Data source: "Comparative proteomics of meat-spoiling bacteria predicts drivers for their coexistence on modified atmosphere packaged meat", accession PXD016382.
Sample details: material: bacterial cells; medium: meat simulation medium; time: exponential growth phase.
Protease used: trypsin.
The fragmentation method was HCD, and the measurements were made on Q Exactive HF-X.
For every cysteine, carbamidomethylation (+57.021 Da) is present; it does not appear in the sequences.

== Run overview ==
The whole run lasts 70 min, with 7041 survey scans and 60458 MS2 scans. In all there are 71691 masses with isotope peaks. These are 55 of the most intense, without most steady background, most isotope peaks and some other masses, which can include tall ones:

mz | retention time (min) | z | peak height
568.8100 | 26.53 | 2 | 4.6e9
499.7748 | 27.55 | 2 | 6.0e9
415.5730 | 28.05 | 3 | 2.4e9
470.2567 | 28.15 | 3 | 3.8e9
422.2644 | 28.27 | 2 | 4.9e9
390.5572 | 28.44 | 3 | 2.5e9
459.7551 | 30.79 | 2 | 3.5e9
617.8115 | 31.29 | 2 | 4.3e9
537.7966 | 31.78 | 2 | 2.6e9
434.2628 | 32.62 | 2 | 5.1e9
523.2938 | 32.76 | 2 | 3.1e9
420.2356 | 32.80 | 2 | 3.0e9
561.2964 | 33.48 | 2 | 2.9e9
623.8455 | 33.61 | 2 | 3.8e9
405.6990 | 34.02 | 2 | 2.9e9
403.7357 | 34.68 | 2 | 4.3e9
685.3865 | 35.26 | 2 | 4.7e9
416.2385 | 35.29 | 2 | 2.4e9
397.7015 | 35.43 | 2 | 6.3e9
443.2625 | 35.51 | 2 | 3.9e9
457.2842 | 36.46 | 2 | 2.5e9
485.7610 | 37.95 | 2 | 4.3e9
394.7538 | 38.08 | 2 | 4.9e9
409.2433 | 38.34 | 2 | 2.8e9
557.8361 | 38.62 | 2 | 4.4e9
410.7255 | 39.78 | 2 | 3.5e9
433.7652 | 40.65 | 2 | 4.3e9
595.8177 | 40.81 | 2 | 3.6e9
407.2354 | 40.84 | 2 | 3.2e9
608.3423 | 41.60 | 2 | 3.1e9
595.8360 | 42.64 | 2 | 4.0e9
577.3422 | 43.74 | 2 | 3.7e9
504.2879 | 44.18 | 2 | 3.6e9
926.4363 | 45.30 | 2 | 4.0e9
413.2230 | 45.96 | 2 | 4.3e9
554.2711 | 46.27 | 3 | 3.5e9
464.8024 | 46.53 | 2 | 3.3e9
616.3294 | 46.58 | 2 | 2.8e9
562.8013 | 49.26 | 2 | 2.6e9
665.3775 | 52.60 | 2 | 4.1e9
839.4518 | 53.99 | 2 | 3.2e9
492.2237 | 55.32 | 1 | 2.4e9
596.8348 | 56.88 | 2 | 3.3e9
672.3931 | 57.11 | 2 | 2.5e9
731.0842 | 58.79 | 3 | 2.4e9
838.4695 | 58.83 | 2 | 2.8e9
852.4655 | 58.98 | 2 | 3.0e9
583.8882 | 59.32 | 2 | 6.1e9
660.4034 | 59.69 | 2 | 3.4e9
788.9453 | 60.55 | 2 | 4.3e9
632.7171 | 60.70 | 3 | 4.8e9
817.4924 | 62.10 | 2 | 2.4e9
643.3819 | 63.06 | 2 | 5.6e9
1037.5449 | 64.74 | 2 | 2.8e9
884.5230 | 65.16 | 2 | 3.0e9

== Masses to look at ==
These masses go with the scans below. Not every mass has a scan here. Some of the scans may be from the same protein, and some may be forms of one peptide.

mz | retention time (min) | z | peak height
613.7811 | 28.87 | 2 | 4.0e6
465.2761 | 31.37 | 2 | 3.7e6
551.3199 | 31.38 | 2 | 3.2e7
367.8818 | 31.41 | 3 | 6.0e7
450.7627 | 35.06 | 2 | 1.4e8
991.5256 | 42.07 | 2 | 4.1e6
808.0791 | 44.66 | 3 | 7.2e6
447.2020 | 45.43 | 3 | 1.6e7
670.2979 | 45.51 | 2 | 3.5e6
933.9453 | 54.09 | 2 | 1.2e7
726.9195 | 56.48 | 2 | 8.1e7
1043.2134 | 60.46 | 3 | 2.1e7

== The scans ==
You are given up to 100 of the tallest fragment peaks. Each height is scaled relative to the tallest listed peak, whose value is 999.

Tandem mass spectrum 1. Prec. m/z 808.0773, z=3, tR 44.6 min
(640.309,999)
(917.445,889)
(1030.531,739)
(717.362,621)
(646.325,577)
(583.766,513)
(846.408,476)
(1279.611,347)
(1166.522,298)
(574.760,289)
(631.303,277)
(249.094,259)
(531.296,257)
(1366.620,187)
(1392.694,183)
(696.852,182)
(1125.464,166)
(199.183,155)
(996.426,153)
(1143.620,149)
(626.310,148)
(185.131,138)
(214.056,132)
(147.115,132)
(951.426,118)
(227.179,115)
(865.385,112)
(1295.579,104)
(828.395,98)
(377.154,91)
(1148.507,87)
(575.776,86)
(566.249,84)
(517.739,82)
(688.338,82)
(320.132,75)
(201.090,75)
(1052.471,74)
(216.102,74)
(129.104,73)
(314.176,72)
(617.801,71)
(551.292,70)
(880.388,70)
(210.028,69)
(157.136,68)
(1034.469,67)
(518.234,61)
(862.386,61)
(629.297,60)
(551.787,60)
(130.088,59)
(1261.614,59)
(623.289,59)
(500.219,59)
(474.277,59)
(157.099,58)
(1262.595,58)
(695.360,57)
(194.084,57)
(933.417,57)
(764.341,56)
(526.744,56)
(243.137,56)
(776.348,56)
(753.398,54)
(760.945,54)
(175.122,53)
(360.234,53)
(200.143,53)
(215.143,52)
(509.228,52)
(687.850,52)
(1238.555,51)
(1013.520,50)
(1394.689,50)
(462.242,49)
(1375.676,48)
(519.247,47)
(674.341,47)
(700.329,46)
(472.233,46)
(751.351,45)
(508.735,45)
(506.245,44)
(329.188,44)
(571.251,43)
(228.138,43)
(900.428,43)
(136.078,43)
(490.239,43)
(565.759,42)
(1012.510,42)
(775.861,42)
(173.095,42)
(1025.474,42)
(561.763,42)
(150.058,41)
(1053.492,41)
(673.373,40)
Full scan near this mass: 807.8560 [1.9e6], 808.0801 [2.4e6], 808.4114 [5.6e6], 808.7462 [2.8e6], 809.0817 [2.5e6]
Possible peptides: {"ELENHQEATNLIIAEAN(deam)GNNVK": 0.98}
Protein: Thioredoxin (CNY62_03225, A0A1D2L707)
Fragment assignments:
ion	m/z
b11++	640.31
y9	917.45
y10	1030.53
y7	717.36
y6	646.33
b10++	583.77
y8	846.41
b11	1279.61
b10	1166.52
b10-H2O++	574.76
b11-H2O++	631.30
y5	531.30
b12	1392.69
b12++	696.85
int. LI-CO	199.18
y11	1143.62
int. IA	185.13
y1	147.12
b8	951.43
int. LI	227.18
y8-H2O	828.40
b10-H2O	1148.51
b9-H2O++	517.74
b12-NH3++	688.34
int. EA	201.09
b9	1052.47
int. TN	216.10
y1-H2O	129.10
int. IAE	314.18
b7	880.39
int. IA-CO	157.14
b9-H2O	1034.47
b9-NH3++	518.23
b7-H2O	862.39
y6-NH3	629.30
y1-NH3	130.09
b5	623.29
y4	474.28
b8-H2O	933.42
b9++	526.74
b2	243.14
b13++	753.40
int. NL-CO	200.14
a2	215.14
b12-H2O++	687.85
b12-NH3	1375.68
b6	751.35
int. TNL	329.19
int. NL	228.14
int. AT	173.10

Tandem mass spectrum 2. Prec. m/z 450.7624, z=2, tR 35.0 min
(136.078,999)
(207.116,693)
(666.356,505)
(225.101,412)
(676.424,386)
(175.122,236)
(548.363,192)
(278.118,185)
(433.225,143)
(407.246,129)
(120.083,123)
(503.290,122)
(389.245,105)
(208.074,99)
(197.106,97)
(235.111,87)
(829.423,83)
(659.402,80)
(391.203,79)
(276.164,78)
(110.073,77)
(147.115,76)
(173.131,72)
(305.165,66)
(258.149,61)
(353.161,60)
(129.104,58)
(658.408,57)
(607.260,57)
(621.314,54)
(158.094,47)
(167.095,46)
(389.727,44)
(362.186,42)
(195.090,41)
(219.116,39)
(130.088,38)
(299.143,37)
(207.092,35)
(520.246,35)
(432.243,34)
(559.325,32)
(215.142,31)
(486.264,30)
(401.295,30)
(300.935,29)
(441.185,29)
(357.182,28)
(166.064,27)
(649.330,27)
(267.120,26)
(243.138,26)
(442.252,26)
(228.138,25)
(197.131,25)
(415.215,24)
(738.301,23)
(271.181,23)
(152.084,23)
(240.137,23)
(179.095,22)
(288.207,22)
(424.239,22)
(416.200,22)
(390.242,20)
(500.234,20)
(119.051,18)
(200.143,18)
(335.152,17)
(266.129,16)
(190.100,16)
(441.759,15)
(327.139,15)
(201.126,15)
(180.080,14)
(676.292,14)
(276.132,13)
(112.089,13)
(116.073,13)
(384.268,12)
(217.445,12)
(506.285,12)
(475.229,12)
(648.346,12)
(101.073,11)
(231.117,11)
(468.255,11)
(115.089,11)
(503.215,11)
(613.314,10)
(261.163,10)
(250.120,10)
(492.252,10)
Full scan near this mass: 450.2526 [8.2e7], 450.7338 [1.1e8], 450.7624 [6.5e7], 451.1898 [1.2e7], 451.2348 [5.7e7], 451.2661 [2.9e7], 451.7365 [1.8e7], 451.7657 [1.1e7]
Possible peptides: {"SHQFLIR": 0.99}
Protein: Proline--tRNA ligase (proS, A0A1D2LKE3)
Fragment assignments:
ion	m/z
b2	225.10
y5	676.42
y1	175.12
y4	548.36
y6++	407.25
imm F	120.08
a2	197.11
y5-NH3	659.40
imm H	110.07
b3	353.16
y1-NH3	158.09
b2-H2O	207.09
y3	401.30
p-NH3++	442.25
y2-NH3	271.18
y2	288.21
b4	500.23
b3-H2O	335.15
p-H2O++	441.76
imm R-NH3	112.09
y3-NH3	384.27
imm Q	101.07
b5	613.31

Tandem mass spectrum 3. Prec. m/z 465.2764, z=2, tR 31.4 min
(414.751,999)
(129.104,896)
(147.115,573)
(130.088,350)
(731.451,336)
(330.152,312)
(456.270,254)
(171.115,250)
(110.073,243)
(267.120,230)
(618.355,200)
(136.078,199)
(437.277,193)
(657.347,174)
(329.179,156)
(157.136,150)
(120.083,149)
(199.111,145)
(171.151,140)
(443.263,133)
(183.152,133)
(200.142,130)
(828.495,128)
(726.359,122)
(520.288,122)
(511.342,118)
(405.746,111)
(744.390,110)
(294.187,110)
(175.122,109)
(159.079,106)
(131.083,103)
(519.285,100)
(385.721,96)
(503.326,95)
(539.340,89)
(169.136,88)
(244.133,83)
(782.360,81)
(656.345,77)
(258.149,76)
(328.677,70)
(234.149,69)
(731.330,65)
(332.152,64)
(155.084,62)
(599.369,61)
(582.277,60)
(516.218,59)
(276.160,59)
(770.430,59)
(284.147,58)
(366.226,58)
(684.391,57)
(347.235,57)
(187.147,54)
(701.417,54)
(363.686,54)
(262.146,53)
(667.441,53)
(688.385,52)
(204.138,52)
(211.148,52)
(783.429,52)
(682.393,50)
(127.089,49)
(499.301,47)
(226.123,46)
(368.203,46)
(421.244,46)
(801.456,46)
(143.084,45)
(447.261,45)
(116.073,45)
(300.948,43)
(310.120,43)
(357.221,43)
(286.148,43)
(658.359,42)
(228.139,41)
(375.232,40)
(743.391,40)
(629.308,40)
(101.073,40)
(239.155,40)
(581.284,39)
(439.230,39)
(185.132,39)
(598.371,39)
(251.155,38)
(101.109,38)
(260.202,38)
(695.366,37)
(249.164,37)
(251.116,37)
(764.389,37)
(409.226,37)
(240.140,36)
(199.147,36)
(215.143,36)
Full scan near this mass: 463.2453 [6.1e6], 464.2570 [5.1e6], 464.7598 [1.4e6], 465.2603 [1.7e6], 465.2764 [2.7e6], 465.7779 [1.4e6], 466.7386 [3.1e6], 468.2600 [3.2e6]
Possible peptides: {"TPLDKVEK": 0.99}
Protein: Uncharacterized protein (BTBSAS_100086, A0A1D2LGU7)
Fragment assignments:
ion	m/z
y7++	414.75
y1-H2O	129.10
y1	147.12
y1-NH3	130.09
p-H2O++	456.27
a2	171.12
y5	618.36
b2	199.11
y7	828.50
y7-H2O++	405.75
b3-H2O	294.19
y4	503.33
y2-H2O	258.15
y2	276.16
y6++	366.23
y3-H2O	357.22
y3	375.23
imm K	101.11

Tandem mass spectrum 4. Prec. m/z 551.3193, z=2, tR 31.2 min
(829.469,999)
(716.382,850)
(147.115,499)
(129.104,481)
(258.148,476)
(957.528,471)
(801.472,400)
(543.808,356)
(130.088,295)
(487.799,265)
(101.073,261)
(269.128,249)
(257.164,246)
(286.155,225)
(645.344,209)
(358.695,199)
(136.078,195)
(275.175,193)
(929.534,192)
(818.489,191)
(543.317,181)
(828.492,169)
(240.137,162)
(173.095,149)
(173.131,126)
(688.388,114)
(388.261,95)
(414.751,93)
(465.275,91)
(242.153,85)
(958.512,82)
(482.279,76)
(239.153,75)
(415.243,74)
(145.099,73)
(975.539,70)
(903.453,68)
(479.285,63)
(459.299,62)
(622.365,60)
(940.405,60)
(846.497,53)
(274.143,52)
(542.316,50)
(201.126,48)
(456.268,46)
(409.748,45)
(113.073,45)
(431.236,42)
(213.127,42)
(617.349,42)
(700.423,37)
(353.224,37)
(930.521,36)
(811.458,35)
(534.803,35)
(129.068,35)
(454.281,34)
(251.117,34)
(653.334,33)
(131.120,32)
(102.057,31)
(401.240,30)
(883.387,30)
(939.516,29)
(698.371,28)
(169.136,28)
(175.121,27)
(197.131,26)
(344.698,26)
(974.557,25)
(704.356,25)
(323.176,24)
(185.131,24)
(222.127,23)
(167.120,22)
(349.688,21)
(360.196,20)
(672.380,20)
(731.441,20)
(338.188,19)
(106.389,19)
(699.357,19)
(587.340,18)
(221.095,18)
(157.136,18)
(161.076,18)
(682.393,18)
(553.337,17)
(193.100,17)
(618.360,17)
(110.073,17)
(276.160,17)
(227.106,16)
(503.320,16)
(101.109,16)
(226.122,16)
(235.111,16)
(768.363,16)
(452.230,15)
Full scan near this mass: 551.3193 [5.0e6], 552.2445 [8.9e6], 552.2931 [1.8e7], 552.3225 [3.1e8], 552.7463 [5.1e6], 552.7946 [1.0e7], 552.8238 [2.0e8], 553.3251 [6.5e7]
Compared with scan 3, the neutral mass is about 172.09 Da heavier. The two peak together, so the shorter may have broken off the longer in the ion source. Recurring here: that scan's y1, y2, y4, y5, y7 and y7++.
Possible peptides: {"TATPLDKVEK": 0.99}
Protein: Uncharacterized protein (BTBSAS_100086, A0A1D2LGU7)
Fragment assignments:
ion	m/z
y1	147.12
y1-H2O	129.10
y2-H2O	258.15
y1-NH3	130.09
y8	929.53
y7	828.49
b2	173.10
y7++	414.75
y8++	465.28
a2	145.10
b3	274.14
p-H2O++	542.32
y8-H2O++	456.27
y7-NH3	811.46
imm E	102.06
y6	731.44
y5	618.36
y2	276.16
y4	503.32
imm K	101.11

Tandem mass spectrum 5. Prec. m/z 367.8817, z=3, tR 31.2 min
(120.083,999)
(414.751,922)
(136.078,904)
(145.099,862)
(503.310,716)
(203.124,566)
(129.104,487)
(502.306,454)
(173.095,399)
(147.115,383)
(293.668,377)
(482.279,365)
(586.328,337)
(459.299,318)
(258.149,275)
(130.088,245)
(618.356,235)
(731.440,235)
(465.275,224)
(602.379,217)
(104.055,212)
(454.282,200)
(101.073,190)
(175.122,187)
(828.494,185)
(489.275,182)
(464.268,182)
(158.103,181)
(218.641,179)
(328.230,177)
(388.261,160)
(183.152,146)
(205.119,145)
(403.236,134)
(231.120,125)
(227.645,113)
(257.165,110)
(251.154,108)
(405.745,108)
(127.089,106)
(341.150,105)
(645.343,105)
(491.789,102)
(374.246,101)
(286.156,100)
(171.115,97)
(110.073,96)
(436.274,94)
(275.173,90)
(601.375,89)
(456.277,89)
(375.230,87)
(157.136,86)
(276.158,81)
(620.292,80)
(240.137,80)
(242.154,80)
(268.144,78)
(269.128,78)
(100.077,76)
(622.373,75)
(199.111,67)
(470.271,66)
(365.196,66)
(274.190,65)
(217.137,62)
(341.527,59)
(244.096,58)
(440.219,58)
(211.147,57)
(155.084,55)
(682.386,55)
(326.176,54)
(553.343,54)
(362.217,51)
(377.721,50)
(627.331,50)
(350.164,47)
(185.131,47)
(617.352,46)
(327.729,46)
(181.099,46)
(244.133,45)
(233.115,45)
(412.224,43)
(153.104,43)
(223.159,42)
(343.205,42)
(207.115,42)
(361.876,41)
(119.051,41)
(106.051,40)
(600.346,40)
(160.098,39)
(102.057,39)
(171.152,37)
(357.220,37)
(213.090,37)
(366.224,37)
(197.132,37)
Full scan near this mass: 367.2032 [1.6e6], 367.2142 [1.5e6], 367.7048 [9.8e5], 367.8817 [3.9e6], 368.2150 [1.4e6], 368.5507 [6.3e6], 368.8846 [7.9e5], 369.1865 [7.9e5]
The same neutral mass as scan 4, in a different charge state and at about the same time. Shared peaks include that scan's b2, y1, y2, y5, y6, y7, y7++ and y8++.
Possible peptides: {"TATPLDKVEK": 0.99}
Protein: Uncharacterized protein (BTBSAS_100086, A0A1D2LGU7)
Fragment assignments:
ion	m/z
y7++	414.75
a2	145.10
y1-H2O	129.10
b2	173.10
y1	147.12
y2-H2O	258.15
y1-NH3	130.09
y5	618.36
y6	731.44
y8++	465.28
y7	828.49
y7-H2O++	405.75
y9-H2O++	491.79
y3	375.23
y2	276.16
b2-H2O	155.08
int. PLDKVE	682.39
int. PLD	326.18
int. PLDKV	553.34
int. DKV	343.21
p-H2O+++	361.88
y5-H2O	600.35
imm E	102.06
y3-H2O	357.22
y6++	366.22
Probably mixed in: ERPVYALQK (3+), giving y2 275.17, b2 286.16, y3 388.26, y4 459.30, b4 482.28, b5 645.34

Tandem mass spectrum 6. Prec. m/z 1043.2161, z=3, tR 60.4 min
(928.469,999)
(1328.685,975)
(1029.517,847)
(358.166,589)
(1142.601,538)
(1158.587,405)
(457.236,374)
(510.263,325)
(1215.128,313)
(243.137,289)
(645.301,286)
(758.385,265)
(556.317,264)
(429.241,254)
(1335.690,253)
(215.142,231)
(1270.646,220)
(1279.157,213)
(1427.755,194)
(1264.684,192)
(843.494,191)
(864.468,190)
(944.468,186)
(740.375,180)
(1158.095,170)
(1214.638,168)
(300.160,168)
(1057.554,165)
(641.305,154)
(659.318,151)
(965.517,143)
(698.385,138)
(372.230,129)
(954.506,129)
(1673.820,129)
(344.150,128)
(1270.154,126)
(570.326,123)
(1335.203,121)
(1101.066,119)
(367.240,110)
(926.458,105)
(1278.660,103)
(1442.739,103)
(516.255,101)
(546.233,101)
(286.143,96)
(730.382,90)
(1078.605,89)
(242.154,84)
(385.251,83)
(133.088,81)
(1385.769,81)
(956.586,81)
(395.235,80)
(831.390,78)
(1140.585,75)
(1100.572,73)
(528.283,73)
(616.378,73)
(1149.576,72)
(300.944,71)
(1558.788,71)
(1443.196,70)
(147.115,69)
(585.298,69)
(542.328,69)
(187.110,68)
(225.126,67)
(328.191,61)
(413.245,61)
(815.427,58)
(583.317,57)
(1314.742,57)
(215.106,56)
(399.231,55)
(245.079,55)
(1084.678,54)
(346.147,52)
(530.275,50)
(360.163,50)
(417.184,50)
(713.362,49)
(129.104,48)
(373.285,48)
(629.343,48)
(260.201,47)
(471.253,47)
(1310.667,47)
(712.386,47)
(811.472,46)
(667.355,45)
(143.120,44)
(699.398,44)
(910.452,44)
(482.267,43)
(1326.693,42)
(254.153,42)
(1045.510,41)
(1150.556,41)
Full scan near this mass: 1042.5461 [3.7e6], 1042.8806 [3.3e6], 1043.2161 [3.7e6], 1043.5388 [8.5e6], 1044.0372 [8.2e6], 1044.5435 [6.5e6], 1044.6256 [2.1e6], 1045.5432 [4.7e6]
Possible peptides: {"IEDVLQIDSSNAGHN(deam)FATEQINLNELLK with an M+1 precursor": 0.60, "IEDVLQIDSSN(deam)AGHNFATEQINLNELLK with an M+1 precursor": 0.20, "IEDVLQIDSSNAGHNFATEQINLNELLK with an M+2 precursor": 0.10}
A deamidated peptide is hard to tell from a heavier isotope of the unmodified one.
Protein: Uncharacterized protein (BTBSAS_100086, A0A1D2LGU7)
Fragment assignments (top candidate):
ion	m/z
b3	358.17
y21++	1158.59
b4	457.24
y22++	1215.13
b2	243.14
a4	429.24
y24++	1335.69
a2	215.14
y23-NH3++	1270.65
y23++	1279.16
y7	843.49
b14++	740.38
y19++	1057.55
b6	698.39
int. EDV	344.15
y23-H2O++	1270.15
b5	570.33
y20++	1101.07
y26++	1442.74
y12	1385.77
y8	956.59
b10	1100.57
y5	616.38
y21-H2O++	1149.58
y1	147.12
a5	542.33
b2-H2O	225.13
int. DVL	328.19
y7-H2O++	413.25
y11	1314.74
y1-H2O	129.10
y3	373.29
y2	260.20
b7	811.47
y24-H2O++	1326.69

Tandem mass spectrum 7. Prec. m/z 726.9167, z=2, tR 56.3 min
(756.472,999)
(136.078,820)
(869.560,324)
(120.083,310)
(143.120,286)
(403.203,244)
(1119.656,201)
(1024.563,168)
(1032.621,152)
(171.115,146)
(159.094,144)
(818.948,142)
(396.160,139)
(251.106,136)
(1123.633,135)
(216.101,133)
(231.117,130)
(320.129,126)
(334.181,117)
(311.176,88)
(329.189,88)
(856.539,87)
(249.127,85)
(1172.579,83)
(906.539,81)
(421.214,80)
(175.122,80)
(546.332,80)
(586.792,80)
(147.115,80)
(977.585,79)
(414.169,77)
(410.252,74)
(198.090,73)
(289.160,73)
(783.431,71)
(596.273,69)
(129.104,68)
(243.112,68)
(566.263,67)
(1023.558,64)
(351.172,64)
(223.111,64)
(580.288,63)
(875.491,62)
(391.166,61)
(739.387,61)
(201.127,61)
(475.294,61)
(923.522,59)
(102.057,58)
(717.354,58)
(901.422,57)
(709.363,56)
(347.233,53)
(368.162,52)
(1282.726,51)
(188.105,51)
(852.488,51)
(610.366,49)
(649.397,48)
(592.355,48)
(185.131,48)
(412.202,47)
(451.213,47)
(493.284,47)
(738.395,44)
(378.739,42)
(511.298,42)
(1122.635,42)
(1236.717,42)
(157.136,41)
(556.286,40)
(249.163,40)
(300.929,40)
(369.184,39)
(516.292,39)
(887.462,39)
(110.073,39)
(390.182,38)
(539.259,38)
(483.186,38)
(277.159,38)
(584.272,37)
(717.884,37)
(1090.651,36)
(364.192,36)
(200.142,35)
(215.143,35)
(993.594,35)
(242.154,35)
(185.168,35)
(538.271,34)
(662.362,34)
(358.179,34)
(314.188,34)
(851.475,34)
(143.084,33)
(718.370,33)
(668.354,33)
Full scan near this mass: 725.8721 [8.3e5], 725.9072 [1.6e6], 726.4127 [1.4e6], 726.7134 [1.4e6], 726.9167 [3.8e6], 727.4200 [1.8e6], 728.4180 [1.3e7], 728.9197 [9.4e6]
Possible peptides: {"GIYSYLPLAQTVK": 0.99}
Protein: Proline--tRNA ligase (proS, A0A1D2LKE3)
Fragment assignments:
ion	m/z
y7	756.47
imm Y	136.08
y8	869.56
a2	143.12
b4-H2O	403.20
y10	1119.66
y9	1032.62
b2	171.12
int. YSY-H2O	396.16
int. YS	251.11
b3	334.18
b4	421.21
y5	546.33
y1	147.12
int. YSY	414.17
y1-H2O	129.10
b5-H2O	566.26
int. YS-CO	223.11
int. TV	201.13
y4	475.29
y3	347.23
y11	1282.73
int. PLAQTV	610.37
int. LA	185.13
y7++	378.74
int. PLAQT	511.30
int. LA-CO	157.14
int. IY-CO	249.16
int. IY	277.16
int. IYS	364.19
Probably mixed in: NTIVTALATDYIR (2+), giving y1 175.12, b2 216.10, b3 329.19, y7 851.48, y9 1023.56, y10 1122.64

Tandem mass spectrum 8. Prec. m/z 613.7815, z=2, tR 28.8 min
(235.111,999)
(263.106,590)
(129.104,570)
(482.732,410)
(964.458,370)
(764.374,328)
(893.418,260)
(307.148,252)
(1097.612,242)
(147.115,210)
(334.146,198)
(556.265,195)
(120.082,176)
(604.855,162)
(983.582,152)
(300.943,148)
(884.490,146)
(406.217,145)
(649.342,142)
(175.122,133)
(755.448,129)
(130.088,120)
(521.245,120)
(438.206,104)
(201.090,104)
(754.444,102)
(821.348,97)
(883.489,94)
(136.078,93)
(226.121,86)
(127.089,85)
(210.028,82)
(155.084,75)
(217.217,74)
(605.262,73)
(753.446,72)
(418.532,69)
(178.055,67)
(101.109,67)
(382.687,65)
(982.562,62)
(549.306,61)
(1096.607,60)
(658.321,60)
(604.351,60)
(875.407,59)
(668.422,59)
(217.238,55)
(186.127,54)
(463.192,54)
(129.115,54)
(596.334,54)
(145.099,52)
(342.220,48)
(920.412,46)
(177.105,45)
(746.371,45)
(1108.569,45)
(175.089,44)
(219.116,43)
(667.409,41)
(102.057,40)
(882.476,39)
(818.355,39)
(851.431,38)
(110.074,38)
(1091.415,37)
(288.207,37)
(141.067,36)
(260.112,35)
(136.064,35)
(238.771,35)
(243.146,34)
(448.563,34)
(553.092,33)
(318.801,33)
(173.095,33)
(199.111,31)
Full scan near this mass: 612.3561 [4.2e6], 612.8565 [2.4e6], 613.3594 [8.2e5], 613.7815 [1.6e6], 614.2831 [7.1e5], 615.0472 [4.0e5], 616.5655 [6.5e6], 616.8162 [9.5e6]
Possible peptides: {"DFAEDKDVCK": 0.99}
Protein: Albumin (ALB, P02769, Bos taurus), a common contaminant
Fragment assignments:
ion	m/z
a2	235.11
b2	263.11
y1-H2O	129.10
y8++	482.73
y8	964.46
y6	764.37
y7	893.42
y2	307.15
y1	147.12
b3	334.15
y9++	556.27
imm F	120.08
y3	406.22
y5	649.34
y1-NH3	130.09
y4	521.25
y7-H2O++	438.21
int. AE	201.09
b7	821.35
p-NH3++	605.26
imm K	101.11
y6++	382.69
y7-H2O	875.41
b4	463.19
b8	920.41
int. FA	219.12
imm E	102.06
int. VC	260.11
int. AE-CO	173.10

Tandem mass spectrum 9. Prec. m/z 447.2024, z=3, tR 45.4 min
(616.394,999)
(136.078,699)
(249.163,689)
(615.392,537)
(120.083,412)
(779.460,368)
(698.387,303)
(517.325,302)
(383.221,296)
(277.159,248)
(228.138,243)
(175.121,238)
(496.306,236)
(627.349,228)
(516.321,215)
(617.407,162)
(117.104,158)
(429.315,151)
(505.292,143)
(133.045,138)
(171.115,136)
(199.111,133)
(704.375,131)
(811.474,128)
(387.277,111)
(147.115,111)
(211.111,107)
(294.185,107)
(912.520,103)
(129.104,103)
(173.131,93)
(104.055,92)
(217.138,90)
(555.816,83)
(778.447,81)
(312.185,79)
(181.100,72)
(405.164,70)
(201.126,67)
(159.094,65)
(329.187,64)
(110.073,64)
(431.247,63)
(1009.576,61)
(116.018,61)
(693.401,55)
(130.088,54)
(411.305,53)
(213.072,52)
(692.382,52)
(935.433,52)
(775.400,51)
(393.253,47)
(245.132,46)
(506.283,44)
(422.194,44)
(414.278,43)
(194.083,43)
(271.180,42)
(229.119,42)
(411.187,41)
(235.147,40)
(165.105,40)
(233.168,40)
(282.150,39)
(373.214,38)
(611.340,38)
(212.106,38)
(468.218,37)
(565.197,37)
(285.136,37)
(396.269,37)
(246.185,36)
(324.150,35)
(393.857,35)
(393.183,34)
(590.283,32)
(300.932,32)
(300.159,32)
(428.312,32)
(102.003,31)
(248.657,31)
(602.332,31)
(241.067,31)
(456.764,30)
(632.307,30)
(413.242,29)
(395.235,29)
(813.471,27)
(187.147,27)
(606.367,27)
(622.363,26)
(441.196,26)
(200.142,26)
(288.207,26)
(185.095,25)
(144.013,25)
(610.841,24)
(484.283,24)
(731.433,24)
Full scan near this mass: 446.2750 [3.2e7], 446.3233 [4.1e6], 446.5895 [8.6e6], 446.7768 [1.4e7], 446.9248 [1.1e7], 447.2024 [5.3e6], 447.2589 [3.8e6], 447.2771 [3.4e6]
Possible peptides: {"CPFCASWHFK": 0.90}
Protein: Thioredoxin (CNY62_03225, A0A1D2L707)
Fragment assignments:
ion	m/z
imm F	120.08
y2-NH3	277.16
a1	133.05
y1	147.12
y2	294.19
y1-H2O	129.10
b3	405.16
imm W	159.09
imm H	110.07
y3	431.25
y1-NH3	130.09
y7	935.43
y6	775.40
y7++	468.22
b4	565.20
y9+++	393.86
y9++	590.28
p-H2O+++	441.20

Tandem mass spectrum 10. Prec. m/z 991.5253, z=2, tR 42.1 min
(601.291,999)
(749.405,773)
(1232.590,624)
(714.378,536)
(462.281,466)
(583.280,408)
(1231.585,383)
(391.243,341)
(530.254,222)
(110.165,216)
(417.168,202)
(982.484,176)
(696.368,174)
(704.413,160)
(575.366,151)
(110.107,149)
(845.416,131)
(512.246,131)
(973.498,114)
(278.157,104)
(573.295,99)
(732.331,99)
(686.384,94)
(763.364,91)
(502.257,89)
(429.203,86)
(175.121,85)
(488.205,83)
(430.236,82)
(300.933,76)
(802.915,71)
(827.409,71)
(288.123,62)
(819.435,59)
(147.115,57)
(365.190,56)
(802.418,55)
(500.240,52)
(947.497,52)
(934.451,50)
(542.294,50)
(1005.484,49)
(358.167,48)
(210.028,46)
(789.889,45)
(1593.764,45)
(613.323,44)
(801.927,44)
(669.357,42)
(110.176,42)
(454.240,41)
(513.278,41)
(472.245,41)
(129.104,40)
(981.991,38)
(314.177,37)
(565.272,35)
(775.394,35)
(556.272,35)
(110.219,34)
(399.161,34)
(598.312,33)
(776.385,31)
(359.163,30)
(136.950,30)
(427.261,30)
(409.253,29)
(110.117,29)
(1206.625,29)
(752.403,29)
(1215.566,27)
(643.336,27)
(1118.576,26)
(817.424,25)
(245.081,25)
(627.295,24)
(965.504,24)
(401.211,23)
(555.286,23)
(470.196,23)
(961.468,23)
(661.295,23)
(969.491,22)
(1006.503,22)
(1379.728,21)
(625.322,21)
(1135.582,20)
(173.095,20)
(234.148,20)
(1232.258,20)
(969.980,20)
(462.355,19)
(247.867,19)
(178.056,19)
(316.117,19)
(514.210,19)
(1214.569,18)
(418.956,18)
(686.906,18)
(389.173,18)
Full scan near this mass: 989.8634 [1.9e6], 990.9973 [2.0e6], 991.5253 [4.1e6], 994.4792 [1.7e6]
Possible peptides: unassigned

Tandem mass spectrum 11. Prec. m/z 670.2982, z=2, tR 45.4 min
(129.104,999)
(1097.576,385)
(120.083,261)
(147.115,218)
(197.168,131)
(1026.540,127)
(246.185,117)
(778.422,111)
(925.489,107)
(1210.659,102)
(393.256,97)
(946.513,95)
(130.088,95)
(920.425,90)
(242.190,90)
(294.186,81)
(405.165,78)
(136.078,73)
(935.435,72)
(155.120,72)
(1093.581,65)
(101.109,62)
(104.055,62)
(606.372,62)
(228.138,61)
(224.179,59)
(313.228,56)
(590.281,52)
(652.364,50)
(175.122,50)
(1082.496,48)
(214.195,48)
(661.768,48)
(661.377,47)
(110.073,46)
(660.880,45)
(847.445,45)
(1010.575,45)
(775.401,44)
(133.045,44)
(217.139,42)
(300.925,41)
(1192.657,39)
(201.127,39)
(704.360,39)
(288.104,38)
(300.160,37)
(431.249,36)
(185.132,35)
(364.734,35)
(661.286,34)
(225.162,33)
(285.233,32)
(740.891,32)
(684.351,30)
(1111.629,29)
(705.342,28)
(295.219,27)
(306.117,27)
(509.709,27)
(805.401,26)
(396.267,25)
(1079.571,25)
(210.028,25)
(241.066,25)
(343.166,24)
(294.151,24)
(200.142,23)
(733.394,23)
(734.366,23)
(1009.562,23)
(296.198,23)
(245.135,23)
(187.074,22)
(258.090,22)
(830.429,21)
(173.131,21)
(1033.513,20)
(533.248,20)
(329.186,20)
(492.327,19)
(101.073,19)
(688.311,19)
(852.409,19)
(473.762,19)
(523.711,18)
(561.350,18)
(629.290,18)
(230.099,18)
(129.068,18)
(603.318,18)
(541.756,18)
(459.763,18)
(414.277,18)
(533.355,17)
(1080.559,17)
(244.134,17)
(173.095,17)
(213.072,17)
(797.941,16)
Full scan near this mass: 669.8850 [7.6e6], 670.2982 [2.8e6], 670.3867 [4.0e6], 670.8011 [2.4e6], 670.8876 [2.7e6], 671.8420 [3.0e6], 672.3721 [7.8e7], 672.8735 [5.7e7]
Same neutral mass as scan 9, in a different charge state and at about the same time. Recurring here: that scan's b3, y1, y2, y3, y6, y7 and y9++.
Possible peptides: {"CPFCASWHFK": 0.99}
Protein: Thioredoxin (CNY62_03225, A0A1D2L707)
Fragment assignments:
ion	m/z
y1-H2O	129.10
imm F	120.08
y1	147.12
y1-NH3	130.09
y2	294.19
b3	405.17
y7	935.44
imm K	101.11
y9++	590.28
y8	1082.50
imm H	110.07
y6	775.40
a1	133.05
y5	704.36
y3	431.25
p-H2O++	661.29
y8-NH3++	533.25
b8++	523.71
a2	230.10
y8++	541.76
Probably mixed in: KIATFGDNVFVK (2+), giving b2 242.19, y2 246.19, b3 313.23, y3 393.26, b4 414.28, y4 492.33, b5 561.35, y5 606.37, b7 733.39, y7 778.42, b8 847.45, y8 925.49, b9 946.51, y9 1026.54, b10 1093.58, y10 1097.58, b11 1192.66, y11 1210.66

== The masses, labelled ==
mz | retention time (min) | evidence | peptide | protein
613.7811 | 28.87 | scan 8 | DFAEDKDVCK | ALB of Bos taurus, a contaminant
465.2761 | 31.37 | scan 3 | TPLDKVEK | Uncharacterized protein (A0A1D2LGU7)
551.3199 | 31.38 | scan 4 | TATPLDKVEK | Uncharacterized protein (A0A1D2LGU7)
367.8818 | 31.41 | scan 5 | TATPLDKVEK | Uncharacterized protein (A0A1D2LGU7)
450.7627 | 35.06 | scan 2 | SHQFLIR | proS
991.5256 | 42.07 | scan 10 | unassigned | -
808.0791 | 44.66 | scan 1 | ELENHQEATNLIIAEAN(deam)GNNVK | Thioredoxin (A0A1D2L707)
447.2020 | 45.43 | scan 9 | CPFCASWHFK | Thioredoxin (A0A1D2L707)
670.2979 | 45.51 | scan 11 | CPFCASWHFK | Thioredoxin (A0A1D2L707)
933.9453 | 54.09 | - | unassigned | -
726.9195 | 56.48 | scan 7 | GIYSYLPLAQTVK | proS
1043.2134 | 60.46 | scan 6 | IEDVLQIDSSNAGHN(deam)FATEQINLNELLK with an M+1 precursor (uncertain) | Uncharacterized protein (A0A1D2LGU7)

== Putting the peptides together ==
- Scans 1, 9 and 11: 2 peptides of Thioredoxin (CNY62_03225, A0A1D2L707). These scans cover residues 30-39 and 118-139 of its 171 residues.
- Scans 2 and 7: 2 peptides of Proline--tRNA ligase (proS, A0A1D2LKE3). These scans cover residues 22-28 and 38-50 of its 566 residues.
- Scans 3, 4, 5 and 6: 3 peptides of Uncharacterized protein (BTBSAS_100086, A0A1D2LGU7). These scans cover residues 55-82 and 102-111 of its 120 residues.